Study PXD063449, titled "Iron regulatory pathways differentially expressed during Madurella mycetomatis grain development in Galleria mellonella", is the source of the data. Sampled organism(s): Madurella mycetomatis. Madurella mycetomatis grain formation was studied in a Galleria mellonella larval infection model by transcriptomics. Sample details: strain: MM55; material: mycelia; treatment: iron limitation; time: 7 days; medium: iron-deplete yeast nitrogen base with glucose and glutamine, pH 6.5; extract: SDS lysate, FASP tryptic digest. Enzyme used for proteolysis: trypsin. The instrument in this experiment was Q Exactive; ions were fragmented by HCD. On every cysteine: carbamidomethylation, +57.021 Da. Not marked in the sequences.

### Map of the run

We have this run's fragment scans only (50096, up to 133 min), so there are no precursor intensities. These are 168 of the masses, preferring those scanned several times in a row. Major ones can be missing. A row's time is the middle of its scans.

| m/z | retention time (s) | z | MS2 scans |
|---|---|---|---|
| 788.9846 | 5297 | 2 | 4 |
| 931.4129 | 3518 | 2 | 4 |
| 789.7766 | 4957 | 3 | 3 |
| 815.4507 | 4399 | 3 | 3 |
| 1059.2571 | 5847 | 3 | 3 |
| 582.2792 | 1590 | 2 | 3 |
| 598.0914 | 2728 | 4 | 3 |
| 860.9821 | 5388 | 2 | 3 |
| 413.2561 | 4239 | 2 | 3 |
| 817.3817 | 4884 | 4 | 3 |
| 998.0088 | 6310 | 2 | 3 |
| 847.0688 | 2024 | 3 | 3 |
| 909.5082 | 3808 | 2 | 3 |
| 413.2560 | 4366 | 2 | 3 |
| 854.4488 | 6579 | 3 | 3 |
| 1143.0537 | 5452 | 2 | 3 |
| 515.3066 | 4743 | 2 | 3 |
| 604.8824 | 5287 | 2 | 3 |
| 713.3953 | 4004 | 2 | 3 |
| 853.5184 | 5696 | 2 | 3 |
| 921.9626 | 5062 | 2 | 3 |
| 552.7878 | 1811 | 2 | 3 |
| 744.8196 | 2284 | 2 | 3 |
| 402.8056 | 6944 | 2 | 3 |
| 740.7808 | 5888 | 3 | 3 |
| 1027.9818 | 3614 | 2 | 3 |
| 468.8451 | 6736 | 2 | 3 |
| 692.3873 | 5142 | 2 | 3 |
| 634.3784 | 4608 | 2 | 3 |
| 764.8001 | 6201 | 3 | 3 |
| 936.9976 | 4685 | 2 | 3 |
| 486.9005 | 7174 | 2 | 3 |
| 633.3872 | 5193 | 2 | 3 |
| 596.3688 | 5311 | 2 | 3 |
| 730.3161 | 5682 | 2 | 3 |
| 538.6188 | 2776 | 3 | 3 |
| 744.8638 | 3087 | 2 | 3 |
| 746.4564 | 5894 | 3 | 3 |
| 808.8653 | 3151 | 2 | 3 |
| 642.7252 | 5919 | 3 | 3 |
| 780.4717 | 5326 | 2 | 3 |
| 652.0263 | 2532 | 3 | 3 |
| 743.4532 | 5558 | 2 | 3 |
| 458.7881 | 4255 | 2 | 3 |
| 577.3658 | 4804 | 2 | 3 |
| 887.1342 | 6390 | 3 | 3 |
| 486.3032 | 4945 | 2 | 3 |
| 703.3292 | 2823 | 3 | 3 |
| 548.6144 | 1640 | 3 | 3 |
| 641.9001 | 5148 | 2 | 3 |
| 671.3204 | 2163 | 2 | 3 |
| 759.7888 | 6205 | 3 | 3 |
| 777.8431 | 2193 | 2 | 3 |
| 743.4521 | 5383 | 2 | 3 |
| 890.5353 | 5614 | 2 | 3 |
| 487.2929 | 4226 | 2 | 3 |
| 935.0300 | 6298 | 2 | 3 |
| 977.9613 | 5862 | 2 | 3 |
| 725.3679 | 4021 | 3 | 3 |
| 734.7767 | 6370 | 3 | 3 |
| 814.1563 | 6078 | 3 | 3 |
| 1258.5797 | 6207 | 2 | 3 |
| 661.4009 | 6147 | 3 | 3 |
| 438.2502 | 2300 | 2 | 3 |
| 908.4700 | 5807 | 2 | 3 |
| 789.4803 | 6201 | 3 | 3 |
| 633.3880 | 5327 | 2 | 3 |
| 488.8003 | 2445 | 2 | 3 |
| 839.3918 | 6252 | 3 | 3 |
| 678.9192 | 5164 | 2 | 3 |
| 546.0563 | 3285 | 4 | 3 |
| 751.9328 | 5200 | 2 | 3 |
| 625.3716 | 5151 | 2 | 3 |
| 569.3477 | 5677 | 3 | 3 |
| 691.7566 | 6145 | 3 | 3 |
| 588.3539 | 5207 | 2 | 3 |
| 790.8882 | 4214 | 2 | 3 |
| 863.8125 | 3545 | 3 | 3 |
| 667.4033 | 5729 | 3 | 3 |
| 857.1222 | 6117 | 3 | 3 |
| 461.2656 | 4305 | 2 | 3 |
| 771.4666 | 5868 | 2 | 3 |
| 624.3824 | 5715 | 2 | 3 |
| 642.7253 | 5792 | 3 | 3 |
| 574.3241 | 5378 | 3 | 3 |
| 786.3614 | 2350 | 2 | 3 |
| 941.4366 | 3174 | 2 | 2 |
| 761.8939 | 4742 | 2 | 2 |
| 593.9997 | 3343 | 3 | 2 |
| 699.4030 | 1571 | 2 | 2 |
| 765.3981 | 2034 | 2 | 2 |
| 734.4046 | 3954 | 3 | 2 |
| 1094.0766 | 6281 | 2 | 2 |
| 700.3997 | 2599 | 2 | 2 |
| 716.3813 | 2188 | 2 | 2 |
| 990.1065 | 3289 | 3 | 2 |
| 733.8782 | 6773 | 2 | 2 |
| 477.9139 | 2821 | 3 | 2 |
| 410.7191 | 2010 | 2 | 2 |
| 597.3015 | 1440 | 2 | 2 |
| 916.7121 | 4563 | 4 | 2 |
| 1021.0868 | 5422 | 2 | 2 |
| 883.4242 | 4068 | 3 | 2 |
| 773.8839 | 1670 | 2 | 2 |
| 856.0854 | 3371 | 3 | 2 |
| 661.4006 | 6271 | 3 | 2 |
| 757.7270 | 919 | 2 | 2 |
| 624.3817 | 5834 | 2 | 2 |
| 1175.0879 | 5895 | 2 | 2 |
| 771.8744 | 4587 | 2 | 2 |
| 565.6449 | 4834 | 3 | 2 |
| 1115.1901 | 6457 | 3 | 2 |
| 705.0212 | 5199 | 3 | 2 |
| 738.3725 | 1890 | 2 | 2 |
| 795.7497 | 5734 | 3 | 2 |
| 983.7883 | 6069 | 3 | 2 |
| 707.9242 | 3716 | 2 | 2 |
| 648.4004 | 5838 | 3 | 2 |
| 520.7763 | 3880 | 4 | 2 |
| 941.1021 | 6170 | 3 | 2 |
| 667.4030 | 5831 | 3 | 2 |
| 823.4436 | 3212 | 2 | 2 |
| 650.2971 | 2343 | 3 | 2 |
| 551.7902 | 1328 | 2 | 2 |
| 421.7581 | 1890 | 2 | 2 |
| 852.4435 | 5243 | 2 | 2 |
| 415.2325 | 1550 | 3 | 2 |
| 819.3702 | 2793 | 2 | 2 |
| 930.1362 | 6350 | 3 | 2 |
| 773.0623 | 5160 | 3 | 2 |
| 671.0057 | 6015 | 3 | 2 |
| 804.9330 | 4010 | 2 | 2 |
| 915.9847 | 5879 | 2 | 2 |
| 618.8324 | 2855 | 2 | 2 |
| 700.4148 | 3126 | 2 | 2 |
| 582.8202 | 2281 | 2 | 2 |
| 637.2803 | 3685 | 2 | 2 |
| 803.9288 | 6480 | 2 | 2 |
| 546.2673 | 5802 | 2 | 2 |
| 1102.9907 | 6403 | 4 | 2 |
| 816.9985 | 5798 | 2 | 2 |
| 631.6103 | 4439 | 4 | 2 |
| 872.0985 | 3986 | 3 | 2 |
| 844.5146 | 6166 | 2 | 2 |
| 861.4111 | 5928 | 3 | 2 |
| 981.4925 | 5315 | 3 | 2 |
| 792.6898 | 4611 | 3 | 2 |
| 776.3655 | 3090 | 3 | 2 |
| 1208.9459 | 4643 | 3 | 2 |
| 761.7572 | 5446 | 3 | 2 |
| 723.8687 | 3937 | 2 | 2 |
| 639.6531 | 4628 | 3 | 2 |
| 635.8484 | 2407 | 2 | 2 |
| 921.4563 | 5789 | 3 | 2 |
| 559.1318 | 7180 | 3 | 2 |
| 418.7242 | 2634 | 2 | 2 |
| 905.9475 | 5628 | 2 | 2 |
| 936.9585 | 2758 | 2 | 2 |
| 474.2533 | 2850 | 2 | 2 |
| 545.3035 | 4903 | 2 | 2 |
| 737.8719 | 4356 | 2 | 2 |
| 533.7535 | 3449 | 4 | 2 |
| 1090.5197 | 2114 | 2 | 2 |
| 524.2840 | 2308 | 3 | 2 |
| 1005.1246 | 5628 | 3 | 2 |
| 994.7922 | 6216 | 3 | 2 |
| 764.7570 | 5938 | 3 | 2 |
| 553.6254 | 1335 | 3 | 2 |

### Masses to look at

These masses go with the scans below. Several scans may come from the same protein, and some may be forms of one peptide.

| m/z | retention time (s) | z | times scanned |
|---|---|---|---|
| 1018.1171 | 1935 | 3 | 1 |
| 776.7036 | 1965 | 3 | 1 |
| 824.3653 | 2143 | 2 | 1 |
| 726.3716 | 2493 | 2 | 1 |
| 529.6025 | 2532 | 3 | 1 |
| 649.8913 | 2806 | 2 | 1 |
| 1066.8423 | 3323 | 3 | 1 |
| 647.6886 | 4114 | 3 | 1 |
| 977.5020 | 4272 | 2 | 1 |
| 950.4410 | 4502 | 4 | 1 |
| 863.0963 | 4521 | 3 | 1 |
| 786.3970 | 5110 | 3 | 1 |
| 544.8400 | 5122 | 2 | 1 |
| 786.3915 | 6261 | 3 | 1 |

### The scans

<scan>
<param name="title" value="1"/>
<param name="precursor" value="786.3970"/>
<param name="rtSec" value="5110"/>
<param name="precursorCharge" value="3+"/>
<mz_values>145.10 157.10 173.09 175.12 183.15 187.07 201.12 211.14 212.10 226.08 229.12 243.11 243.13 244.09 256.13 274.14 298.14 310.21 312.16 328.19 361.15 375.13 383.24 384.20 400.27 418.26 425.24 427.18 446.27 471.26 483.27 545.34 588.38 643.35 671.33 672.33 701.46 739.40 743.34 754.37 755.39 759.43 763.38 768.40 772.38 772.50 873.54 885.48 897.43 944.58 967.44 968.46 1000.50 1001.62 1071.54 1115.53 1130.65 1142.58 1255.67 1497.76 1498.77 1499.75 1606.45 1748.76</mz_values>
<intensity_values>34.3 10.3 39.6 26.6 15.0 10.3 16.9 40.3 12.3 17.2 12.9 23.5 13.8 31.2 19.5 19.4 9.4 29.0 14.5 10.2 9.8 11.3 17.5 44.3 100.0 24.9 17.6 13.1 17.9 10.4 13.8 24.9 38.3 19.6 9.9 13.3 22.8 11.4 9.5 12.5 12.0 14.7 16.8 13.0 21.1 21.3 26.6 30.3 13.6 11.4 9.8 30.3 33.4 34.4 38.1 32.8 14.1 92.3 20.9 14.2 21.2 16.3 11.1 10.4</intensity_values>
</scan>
Explained peaks:
| m/z | ion |
|---|---|
| 175.12 | y1 +R |
| 400.27 | y3 +PK |
| 643.35 | y5 +QD |
| 885.48 | y7 +IE |
| 1000.50 | y8 +D |
| 1071.54 | y9 +A |
| 1142.58 | y10 +A |
| 1255.67 | y11 +I |
| 1497.76 | y13 +NQ |
| 173.09 | b2 +TA |
| 274.14 | b3 +T |
| 383.24 | y3-17 |
| 256.13 | b3-18 |
| 743.34 | b7-18 |
| 145.10 | a2 |
| 328.19 | internal-DLV |
| 361.15 | internal-TMQ |
| 375.13 | internal-MQD |
| 1498.77 | y13 iso1 |
Top candidate: TATMQDLVNQIAADIEQDPKR (0.99)
Likely interfering peptide: IKGGDPAEEAFLEGATALGLTGLK, 3+, precursor 786.76. Ions: y4 418.26, y7 701.46, y8 772.50, y9 873.54, b9 897.43, y10 944.58, b10 968.46, b11 1115.53

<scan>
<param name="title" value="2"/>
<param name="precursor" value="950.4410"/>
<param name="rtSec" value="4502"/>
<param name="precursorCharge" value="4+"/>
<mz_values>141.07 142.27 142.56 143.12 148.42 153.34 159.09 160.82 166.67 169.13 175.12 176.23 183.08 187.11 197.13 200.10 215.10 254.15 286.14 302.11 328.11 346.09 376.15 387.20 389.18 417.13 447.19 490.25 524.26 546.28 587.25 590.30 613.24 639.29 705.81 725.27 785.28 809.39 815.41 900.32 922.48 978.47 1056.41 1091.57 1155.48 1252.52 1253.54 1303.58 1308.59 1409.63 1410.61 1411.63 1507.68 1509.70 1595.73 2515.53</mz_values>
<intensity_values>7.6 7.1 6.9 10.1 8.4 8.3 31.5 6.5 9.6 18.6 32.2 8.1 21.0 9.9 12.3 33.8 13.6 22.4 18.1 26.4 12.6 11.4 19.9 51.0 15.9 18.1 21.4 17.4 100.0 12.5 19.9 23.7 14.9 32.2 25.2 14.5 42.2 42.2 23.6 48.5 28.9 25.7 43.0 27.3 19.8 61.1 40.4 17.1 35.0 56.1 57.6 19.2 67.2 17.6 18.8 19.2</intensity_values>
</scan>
Explained peaks:
| m/z | ion |
|---|---|
| 175.12 | y1 +R |
| 387.20 | y3 +PD |
| 524.26 | y4 +H |
| 639.29 | y5 +D |
| 809.39 | y7 +GL |
| 922.48 | y8 +L |
| 1409.63 | y12 |
| 200.10 | b2 +AQ |
| 590.30 | b5 +FSR |
| 815.41 | b7 +PQ |
| 978.47 | b8 +Y |
| 1091.57 | b9 +L |
| 546.28 | b9(2+) |
| 1507.68 | b13 |
| 183.08 | b2-17 |
| 187.11 | internal-DV-28 |
| 215.10 | internal-DV |
| 286.14 | internal-DVA |
| 302.11 | internal-WD |
| 328.11 | internal-PDD |
| 346.09 | internal-DDD |
| 389.18 | internal-PQY |
| 417.13 | internal-ADDD |
| 159.09 | immonium W |
Top candidate: AQFSRPQYLADDDILWDVAANPDDCLGLDHPDR (0.90)

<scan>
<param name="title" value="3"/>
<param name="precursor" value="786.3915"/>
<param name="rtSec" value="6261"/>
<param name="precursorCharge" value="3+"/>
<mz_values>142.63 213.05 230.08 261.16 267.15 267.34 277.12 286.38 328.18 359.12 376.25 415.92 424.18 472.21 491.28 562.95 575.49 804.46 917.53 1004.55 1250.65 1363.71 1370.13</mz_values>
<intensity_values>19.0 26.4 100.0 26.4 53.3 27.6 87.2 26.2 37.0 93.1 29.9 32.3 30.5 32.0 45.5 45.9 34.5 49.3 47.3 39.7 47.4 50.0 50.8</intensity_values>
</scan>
Explained peaks:
| m/z | ion |
|---|---|
| 376.25 | y3 +TKK |
| 491.28 | y4 +D |
| 804.46 | y7 +AEL |
| 917.53 | y8 +L |
| 1004.55 | y9 +S |
| 1250.65 | y11 +DM |
| 1363.71 | y12 +L |
| 230.08 | b2 +ND |
| 359.12 | b3 +E |
| 472.21 | b4 +L |
| 213.05 | b2-17 |
| 261.16 | internal-LF |
| 277.12 | internal-FE |
| 328.18 | internal-VLD |
| 424.18 | internal-FFE |
Top candidate: NDELFFEVLDMSLAELDTKK (0.99)

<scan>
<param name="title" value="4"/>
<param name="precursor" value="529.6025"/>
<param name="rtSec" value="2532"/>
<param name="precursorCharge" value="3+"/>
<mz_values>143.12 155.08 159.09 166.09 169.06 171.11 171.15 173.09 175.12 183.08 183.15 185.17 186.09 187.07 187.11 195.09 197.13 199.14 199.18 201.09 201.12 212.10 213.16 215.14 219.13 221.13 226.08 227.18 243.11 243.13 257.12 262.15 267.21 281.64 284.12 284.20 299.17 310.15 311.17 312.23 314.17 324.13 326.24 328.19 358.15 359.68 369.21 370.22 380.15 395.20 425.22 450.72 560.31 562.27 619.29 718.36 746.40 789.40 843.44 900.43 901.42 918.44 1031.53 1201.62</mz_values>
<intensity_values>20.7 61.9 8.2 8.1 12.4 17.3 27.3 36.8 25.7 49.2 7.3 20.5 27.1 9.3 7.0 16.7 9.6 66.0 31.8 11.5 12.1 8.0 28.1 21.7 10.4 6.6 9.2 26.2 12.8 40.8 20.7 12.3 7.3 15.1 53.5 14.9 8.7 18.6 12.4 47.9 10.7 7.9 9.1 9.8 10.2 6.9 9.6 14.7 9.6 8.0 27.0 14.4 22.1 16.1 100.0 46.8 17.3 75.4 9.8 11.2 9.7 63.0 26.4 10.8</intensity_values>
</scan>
Explained peaks:
| m/z | ion |
|---|---|
| 175.12 | y1 +R |
| 262.15 | y2 +S |
| 562.27 | y4 +HY |
| 281.64 | y4(2+) |
| 619.29 | y5 +G |
| 310.15 | y5(2+) |
| 718.36 | y6 +V |
| 359.68 | y6(2+) |
| 789.40 | y7 +A |
| 395.20 | y7(2+) |
| 918.44 | y8 +E |
| 1031.53 | y9 +L |
| 201.09 | b2 +EA |
| 900.43 | y8-18 |
| 450.72 | y8-18(2+) |
| 183.08 | b2-18 |
| 173.09 | a2 |
| 243.11 | internal-GQG |
| 257.12 | internal-AGQ |
| 284.20 | internal-GLL |
| 299.17 | internal-QGL |
| 314.17 | internal-LEA |
| 358.15 | internal-GHY |
Top candidate: EAGQGLLEAVGHYSR (0.99)

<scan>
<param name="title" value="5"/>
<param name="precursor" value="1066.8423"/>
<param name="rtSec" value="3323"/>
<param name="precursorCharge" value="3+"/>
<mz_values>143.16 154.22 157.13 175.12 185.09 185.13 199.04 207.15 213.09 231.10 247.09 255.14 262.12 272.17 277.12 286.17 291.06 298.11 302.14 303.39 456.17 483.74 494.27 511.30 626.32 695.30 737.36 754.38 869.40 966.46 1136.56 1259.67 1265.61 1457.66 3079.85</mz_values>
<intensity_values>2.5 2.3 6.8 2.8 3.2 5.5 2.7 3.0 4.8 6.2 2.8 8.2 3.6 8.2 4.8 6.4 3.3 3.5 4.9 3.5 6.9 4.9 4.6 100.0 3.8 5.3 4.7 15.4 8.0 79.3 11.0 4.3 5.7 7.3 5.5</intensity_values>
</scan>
Explained peaks:
| m/z | ion |
|---|---|
| 175.12 | y1 +R |
| 272.17 | y2 +P |
| 511.30 | y5 +PAA |
| 626.32 | y6 +D |
| 754.38 | y7 +Q |
| 869.40 | y8 +D |
| 966.46 | y9 +P |
| 483.74 | y9(2+) |
| 1136.56 | y11 +AV |
| 1265.61 | y12 +E |
| 185.13 | b2 +AI |
| 286.17 | b3 +T |
| 1457.66 | b14 |
| 255.14 | y2-17 |
| 494.27 | y5-17 |
| 737.36 | y7-17 |
| 157.13 | a2 |
| 185.09 | internal-PD-28 |
| 213.09 | internal-PD |
| 231.10 | internal-TE |
| 262.12 | internal-NF |
| 277.12 | internal-FE |
| 302.14 | internal-TEA |
| 456.17 | internal-PDQD |
Top candidate: AITEATFQQHGGTDLTNFEAVPDQDPAAPR with an M+1 precursor (0.90)

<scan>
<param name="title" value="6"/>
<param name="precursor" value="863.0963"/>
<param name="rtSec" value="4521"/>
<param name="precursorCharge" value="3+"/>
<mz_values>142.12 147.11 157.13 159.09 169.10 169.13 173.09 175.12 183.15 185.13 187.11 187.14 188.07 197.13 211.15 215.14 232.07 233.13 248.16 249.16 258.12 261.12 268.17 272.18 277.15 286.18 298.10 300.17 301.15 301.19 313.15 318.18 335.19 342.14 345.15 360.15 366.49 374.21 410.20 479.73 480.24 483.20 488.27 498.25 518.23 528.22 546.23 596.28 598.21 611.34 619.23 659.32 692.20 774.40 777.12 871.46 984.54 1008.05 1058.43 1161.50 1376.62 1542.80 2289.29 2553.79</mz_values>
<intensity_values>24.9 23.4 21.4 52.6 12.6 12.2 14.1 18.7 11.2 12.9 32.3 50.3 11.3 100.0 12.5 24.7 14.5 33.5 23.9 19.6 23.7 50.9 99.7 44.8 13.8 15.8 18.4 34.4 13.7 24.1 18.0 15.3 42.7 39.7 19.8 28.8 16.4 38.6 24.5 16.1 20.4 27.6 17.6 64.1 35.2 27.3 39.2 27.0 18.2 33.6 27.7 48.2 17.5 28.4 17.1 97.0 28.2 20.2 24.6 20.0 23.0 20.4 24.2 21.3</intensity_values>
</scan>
Explained peaks:
| m/z | ion |
|---|---|
| 147.11 | y1 +K |
| 248.16 | y2 +T |
| 335.19 | y3 +S |
| 498.25 | y4 +Y |
| 611.34 | y5 +I |
| 774.40 | y6 +Y |
| 871.46 | y7 +P |
| 984.54 | y8 +L |
| 1542.80 | y14 |
| 215.14 | b2 +LT |
| 286.18 | b3 +A |
| 480.24 | y4-18 |
| 197.13 | b2-18 |
| 268.17 | b3-18 |
| 187.14 | a2 |
| 374.21 | internal-LPY |
Top candidate: LTAIFDSCHSGSVLDLPYIYSTK (0.99)

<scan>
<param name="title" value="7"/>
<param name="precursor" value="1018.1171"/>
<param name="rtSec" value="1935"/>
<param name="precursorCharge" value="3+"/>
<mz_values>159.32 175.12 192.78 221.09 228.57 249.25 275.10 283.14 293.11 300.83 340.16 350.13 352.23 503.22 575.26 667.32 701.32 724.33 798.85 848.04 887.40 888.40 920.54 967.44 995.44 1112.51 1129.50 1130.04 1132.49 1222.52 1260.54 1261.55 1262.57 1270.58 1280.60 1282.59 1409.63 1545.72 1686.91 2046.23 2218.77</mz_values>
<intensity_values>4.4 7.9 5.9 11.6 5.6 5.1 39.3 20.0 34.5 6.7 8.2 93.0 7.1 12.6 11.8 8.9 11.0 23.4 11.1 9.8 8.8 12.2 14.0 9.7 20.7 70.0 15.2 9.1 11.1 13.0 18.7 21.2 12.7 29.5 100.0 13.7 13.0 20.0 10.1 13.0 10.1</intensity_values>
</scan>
Explained peaks:
| m/z | ion |
|---|---|
| 175.12 | y1 +R |
| 667.32 | y6 |
| 724.33 | y7 +G |
| 887.40 | y8 +Y |
| 1112.51 | y10 +PQ |
| 1280.60 | y12 +PA |
| 1545.72 | y14 +HQ |
| 1129.50 | y22(2+) |
| 1270.58 | y25(2+) +PGQ |
| 293.11 | b2 +[+42.0106]-SY |
| 350.13 | b3 +G |
| 275.10 | b2-18 |
| 221.09 | internal-YG |
| 283.14 | internal-PGQ |
| 340.16 | internal-PGQG |
| 503.22 | internal-PGQGY |
Top candidate: [+42.0106]-SYGYPGQGYGPGSGHHQPAPQYGGSGQYR (0.90)

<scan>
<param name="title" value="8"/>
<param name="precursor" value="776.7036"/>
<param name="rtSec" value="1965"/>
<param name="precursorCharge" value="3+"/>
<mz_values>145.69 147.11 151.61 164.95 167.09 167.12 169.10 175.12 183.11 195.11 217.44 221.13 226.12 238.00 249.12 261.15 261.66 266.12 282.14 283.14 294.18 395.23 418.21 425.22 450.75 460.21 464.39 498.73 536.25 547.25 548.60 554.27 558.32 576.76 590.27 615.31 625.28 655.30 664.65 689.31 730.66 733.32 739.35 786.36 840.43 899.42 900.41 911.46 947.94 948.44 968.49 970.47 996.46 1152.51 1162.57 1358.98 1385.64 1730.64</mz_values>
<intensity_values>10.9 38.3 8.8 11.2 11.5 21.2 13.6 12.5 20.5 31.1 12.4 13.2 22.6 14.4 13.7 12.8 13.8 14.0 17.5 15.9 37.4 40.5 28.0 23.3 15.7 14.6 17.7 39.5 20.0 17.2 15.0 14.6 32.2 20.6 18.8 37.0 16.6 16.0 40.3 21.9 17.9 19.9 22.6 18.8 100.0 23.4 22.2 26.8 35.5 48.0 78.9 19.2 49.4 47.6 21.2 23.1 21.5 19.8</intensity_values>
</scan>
Explained peaks:
| m/z | ion |
|---|---|
| 147.11 | y1 +K |
| 294.18 | y2 +F |
| 395.23 | y3 +T |
| 615.31 | y5 +GY |
| 840.43 | y7 +PQ |
| 911.46 | y8 +A |
| 968.49 | y9 +G |
| 1162.57 | y11 +GH |
| 899.42 | y17(2+) |
| 947.94 | y18(2+) +P |
| 996.46 | y19(2+) +P |
| 226.12 | internal-GAP |
| 266.12 | internal-HGA |
| 282.14 | internal-PPS |
| 283.14 | internal-PQG |
| 948.44 | y18(2+) iso1 |
Top candidate: AAPPPPSGSQEFGHGAPQGYTFK (0.99)

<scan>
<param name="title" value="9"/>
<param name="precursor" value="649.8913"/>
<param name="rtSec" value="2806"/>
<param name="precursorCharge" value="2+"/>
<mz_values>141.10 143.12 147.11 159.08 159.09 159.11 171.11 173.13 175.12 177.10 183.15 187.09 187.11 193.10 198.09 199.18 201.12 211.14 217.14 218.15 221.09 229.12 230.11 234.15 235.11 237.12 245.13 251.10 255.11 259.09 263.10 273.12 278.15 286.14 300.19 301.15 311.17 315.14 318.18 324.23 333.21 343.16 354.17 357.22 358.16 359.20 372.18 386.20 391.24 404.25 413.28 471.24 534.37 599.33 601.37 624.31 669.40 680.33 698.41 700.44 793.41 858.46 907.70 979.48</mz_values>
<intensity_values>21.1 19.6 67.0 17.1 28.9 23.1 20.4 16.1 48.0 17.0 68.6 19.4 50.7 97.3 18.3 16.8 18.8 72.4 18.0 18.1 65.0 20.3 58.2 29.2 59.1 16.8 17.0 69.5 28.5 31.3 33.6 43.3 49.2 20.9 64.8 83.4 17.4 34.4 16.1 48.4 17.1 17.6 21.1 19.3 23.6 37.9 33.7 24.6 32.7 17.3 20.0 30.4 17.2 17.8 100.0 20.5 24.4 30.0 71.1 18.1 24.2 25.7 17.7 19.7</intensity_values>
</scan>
Explained peaks:
| m/z | ion |
|---|---|
| 147.11 | y1 +K |
| 278.15 | y2 +M |
| 391.24 | y3 +I |
| 601.37 | y5 +PI |
| 700.44 | y6 +V |
| 357.22 | b3 +KVE |
| 698.41 | b6 +ELV |
| 211.14 | b2-17 |
| 324.23 | internal-PII |
| 354.17 | internal-EEL-18 |
| 372.18 | internal-EEL |
| 471.24 | internal-VEEL |
Top candidate: KVEELVPIIMK (0.99)

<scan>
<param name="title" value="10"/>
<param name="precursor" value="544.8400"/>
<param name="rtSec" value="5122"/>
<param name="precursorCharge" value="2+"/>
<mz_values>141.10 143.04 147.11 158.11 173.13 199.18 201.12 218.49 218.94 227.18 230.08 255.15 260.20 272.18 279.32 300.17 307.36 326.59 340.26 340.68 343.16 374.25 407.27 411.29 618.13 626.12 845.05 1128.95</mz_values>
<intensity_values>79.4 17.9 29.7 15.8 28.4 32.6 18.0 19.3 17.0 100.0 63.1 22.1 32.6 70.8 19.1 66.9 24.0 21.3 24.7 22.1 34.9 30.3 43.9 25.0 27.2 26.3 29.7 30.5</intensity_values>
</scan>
Explained peaks:
| m/z | ion |
|---|---|
| 147.11 | y1 +K |
| 260.20 | y2 +L |
| 407.27 | y3 +F |
| 230.08 | b2 +ND |
| 343.16 | b3 +L |
| 340.26 | internal-LIL |
Top candidate: NDLILLFLK (0.98)

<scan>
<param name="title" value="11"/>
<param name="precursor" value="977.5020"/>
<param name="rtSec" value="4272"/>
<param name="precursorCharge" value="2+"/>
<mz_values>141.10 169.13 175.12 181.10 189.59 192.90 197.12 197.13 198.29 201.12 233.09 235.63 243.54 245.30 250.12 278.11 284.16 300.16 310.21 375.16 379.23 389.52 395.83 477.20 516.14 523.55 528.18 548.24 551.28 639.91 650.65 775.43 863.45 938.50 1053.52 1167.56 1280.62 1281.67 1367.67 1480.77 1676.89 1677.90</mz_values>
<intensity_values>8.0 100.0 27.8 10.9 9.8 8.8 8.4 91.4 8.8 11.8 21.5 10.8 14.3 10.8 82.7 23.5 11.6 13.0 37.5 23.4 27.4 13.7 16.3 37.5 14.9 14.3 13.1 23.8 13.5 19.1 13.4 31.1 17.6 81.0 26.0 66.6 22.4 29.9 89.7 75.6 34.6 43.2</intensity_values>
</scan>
Explained peaks:
| m/z | ion |
|---|---|
| 175.12 | y1 +R |
| 775.43 | y7 |
| 938.50 | y8 +Y |
| 1053.52 | y9 +D |
| 1167.56 | y10 +N |
| 1480.77 | y13 +ISI |
| 1676.89 | y15 +PV |
| 278.11 | b2 +NY |
| 375.16 | b3 +P |
| 1280.62 | b11 |
| 1367.67 | b12 +S |
| 250.12 | a2 |
| 169.13 | internal-PV-28 |
| 197.13 | internal-PV |
| 201.12 | internal-IS |
| 310.21 | internal-PVI |
| 1677.90 | y15 iso1 |
Top candidate: NYPVISINDYTSVIAER (0.99)

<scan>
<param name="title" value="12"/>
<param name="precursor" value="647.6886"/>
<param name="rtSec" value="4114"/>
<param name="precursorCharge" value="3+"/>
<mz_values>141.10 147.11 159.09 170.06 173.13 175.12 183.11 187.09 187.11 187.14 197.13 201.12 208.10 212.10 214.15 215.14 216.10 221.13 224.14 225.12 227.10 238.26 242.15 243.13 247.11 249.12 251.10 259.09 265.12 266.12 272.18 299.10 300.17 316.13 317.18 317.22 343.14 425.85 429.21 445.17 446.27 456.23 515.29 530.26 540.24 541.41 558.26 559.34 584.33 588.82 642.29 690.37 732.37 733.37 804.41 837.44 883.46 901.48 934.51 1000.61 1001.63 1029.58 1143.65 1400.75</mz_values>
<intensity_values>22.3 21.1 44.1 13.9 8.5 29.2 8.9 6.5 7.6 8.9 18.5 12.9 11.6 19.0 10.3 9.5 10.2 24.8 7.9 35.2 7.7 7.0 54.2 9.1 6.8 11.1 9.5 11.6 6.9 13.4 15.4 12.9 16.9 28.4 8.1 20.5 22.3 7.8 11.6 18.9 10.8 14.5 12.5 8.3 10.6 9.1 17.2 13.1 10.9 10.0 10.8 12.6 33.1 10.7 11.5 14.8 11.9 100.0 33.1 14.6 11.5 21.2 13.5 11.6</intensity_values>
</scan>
Explained peaks:
| m/z | ion |
|---|---|
| 147.11 | y1 +K |
| 317.22 | y3 +GL |
| 446.27 | y4 +E |
| 559.34 | y5 +I |
| 901.48 | y8 +PNM |
| 1029.58 | y9 +K |
| 515.29 | y9(2+) |
| 1400.75 | y12 +EEI |
| 242.15 | b2 +IQ |
| 883.46 | y8-18 |
| 224.14 | b2-18 |
| 225.12 | b2-17 |
| 214.15 | a2 |
| 343.14 | internal-PNM |
| 445.17 | internal-WEE |
| 456.23 | internal-PNMI |
| 558.26 | internal-LWEE |
| 642.29 | internal-PNMIEG |
| 159.09 | immonium W |
Top candidate: IQLWEEIKPNMIEGLK (0.99)

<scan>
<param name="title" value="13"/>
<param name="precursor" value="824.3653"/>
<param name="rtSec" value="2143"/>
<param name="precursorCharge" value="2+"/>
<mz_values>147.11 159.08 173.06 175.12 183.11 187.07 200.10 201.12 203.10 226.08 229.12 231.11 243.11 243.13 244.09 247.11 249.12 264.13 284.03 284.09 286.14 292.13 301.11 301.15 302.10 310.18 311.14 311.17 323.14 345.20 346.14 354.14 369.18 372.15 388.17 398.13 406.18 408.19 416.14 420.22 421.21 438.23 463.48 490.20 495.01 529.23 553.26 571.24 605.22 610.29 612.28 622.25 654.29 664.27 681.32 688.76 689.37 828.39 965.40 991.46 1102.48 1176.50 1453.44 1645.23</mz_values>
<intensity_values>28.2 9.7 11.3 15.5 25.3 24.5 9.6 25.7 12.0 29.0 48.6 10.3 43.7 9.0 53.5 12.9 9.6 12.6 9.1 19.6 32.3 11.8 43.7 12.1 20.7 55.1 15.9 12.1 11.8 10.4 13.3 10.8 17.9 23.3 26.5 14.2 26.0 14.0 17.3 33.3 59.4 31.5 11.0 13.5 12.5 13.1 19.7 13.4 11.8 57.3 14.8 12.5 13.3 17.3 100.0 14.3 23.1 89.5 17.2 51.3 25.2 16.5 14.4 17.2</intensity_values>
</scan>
Explained peaks:
| m/z | ion |
|---|---|
| 147.11 | y1 +K |
| 310.18 | y2 +Y |
| 438.23 | y3 +Q |
| 553.26 | y4 +D |
| 610.29 | y5 +G |
| 681.32 | y6 +A |
| 828.39 | y7 +F |
| 991.46 | y8 +Y |
| 229.12 | b2 +LD |
| 286.14 | b3 +G |
| 529.23 | b5 +EN |
| 420.22 | y3-18 |
| 421.21 | y3-17 |
| 1102.48 | y9-17 |
| 201.12 | a2 |
| 159.08 | internal-GE-28 |
| 173.06 | internal-DG |
| 187.07 | internal-GE |
| 226.08 | internal-EN-18 |
| 243.11 | internal-NQ |
| 244.09 | internal-EN |
| 264.13 | internal-QY-28 |
| 284.09 | internal-DGE-18 |
| 292.13 | internal-QY |
| 301.11 | internal-GEN |
| 302.10 | internal-DGE |
| 311.14 | internal-YF |
| 354.14 | internal-ENQ-18 |
| 372.15 | internal-ENQ |
| 416.14 | internal-DGEN |
Top candidate: LDGENQYFAGDQYK (0.99)

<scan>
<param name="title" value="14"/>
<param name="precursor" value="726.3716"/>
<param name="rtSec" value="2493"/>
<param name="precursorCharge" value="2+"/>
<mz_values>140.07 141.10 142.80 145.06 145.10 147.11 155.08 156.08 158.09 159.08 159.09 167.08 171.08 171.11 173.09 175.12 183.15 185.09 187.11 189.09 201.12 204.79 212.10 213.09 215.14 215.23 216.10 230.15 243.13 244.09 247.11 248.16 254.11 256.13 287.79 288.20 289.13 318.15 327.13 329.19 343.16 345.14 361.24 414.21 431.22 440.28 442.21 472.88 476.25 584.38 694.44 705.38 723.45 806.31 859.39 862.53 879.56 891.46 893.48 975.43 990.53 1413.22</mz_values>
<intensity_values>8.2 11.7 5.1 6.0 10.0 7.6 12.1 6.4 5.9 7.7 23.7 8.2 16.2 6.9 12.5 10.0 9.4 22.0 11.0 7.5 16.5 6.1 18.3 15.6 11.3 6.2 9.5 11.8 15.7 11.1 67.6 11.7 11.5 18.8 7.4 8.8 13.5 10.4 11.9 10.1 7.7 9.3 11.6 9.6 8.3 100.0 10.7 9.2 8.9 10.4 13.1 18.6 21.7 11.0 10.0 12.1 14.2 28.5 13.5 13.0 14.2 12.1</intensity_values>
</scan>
Explained peaks:
| m/z | ion |
|---|---|
| 147.11 | y1 +K |
| 248.16 | y2 +T |
| 361.24 | y3 +L |
| 705.38 | y6 +TNE |
| 891.46 | y7 +W |
| 990.53 | y8 +V |
| 189.09 | b2 +TS |
| 230.15 | y2-18 |
| 171.08 | b2-18 |
| 159.09 | immonium W |
Top candidate: TSTTAVWTNELTK (0.99)

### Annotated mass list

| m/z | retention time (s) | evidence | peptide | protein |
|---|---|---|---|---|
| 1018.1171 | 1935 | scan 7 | [+42.0106]-SYGYPGQGYGPGSGHHQPAPQYGGSGQYR | Metacaspase-1A (A0A175W031) |
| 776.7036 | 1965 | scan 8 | AAPPPPSGSQEFGHGAPQGYTFK | Metacaspase-1A (A0A175W031) |
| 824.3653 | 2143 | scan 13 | LDGENQYFAGDQYK | ubiquitinyl hydrolase 1 (A0A175VQX8) |
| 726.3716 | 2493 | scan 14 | TSTTAVWTNELTK | ubiquitinyl hydrolase 1 (A0A175VQX8) |
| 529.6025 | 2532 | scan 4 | EAGQGLLEAVGHYSR | Metacaspase-1A (A0A175W031) |
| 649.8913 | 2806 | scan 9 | KVEELVPIIMK | ubiquitinyl hydrolase 1 (A0A175VQX8) |
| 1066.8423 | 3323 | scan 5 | AITEATFQQHGGTDLTNFEAVPDQDPAAPR with an M+1 precursor | ubiquitinyl hydrolase 1 (A0A175VQX8) |
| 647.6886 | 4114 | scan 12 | IQLWEEIKPNMIEGLK | ubiquitinyl hydrolase 1 (A0A175VQX8) |
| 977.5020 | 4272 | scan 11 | NYPVISINDYTSVIAER | ubiquitinyl hydrolase 1 (A0A175VQX8) |
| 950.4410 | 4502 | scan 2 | AQFSRPQYLADDDILWDVAANPDDCLGLDHPDR | ubiquitinyl hydrolase 1 (A0A175VQX8) |
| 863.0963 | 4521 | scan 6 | LTAIFDSCHSGSVLDLPYIYSTK | Metacaspase-1A (A0A175W031) |
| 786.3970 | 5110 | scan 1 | TATMQDLVNQIAADIEQDPKR | ubiquitinyl hydrolase 1 (A0A175VQX8) |
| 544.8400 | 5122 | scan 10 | NDLILLFLK | ubiquitinyl hydrolase 1 (A0A175VQX8) |
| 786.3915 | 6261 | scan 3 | NDELFFEVLDMSLAELDTKK | ubiquitinyl hydrolase 1 (A0A175VQX8) |

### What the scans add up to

- Scans 1, 2, 3, 5, 9, 10, 11, 12, 13 and 14: 10 peptides of ubiquitinyl hydrolase 1 (MMYC01_207863, A0A175VQX8). These scans cover residues 271-283, 375-388, 585-614, 621-641, 715-723, 745-755, 769-784, 933-952, 1018-1034 and 1105-1137 of its 1152 residues.
- Scans 4, 6, 7 and 8: 4 peptides of Metacaspase-1A (MMYC01_205463, A0A175W031). These scans cover residues 2-30, 95-117, 258-280 and 291-305 of its 418 residues.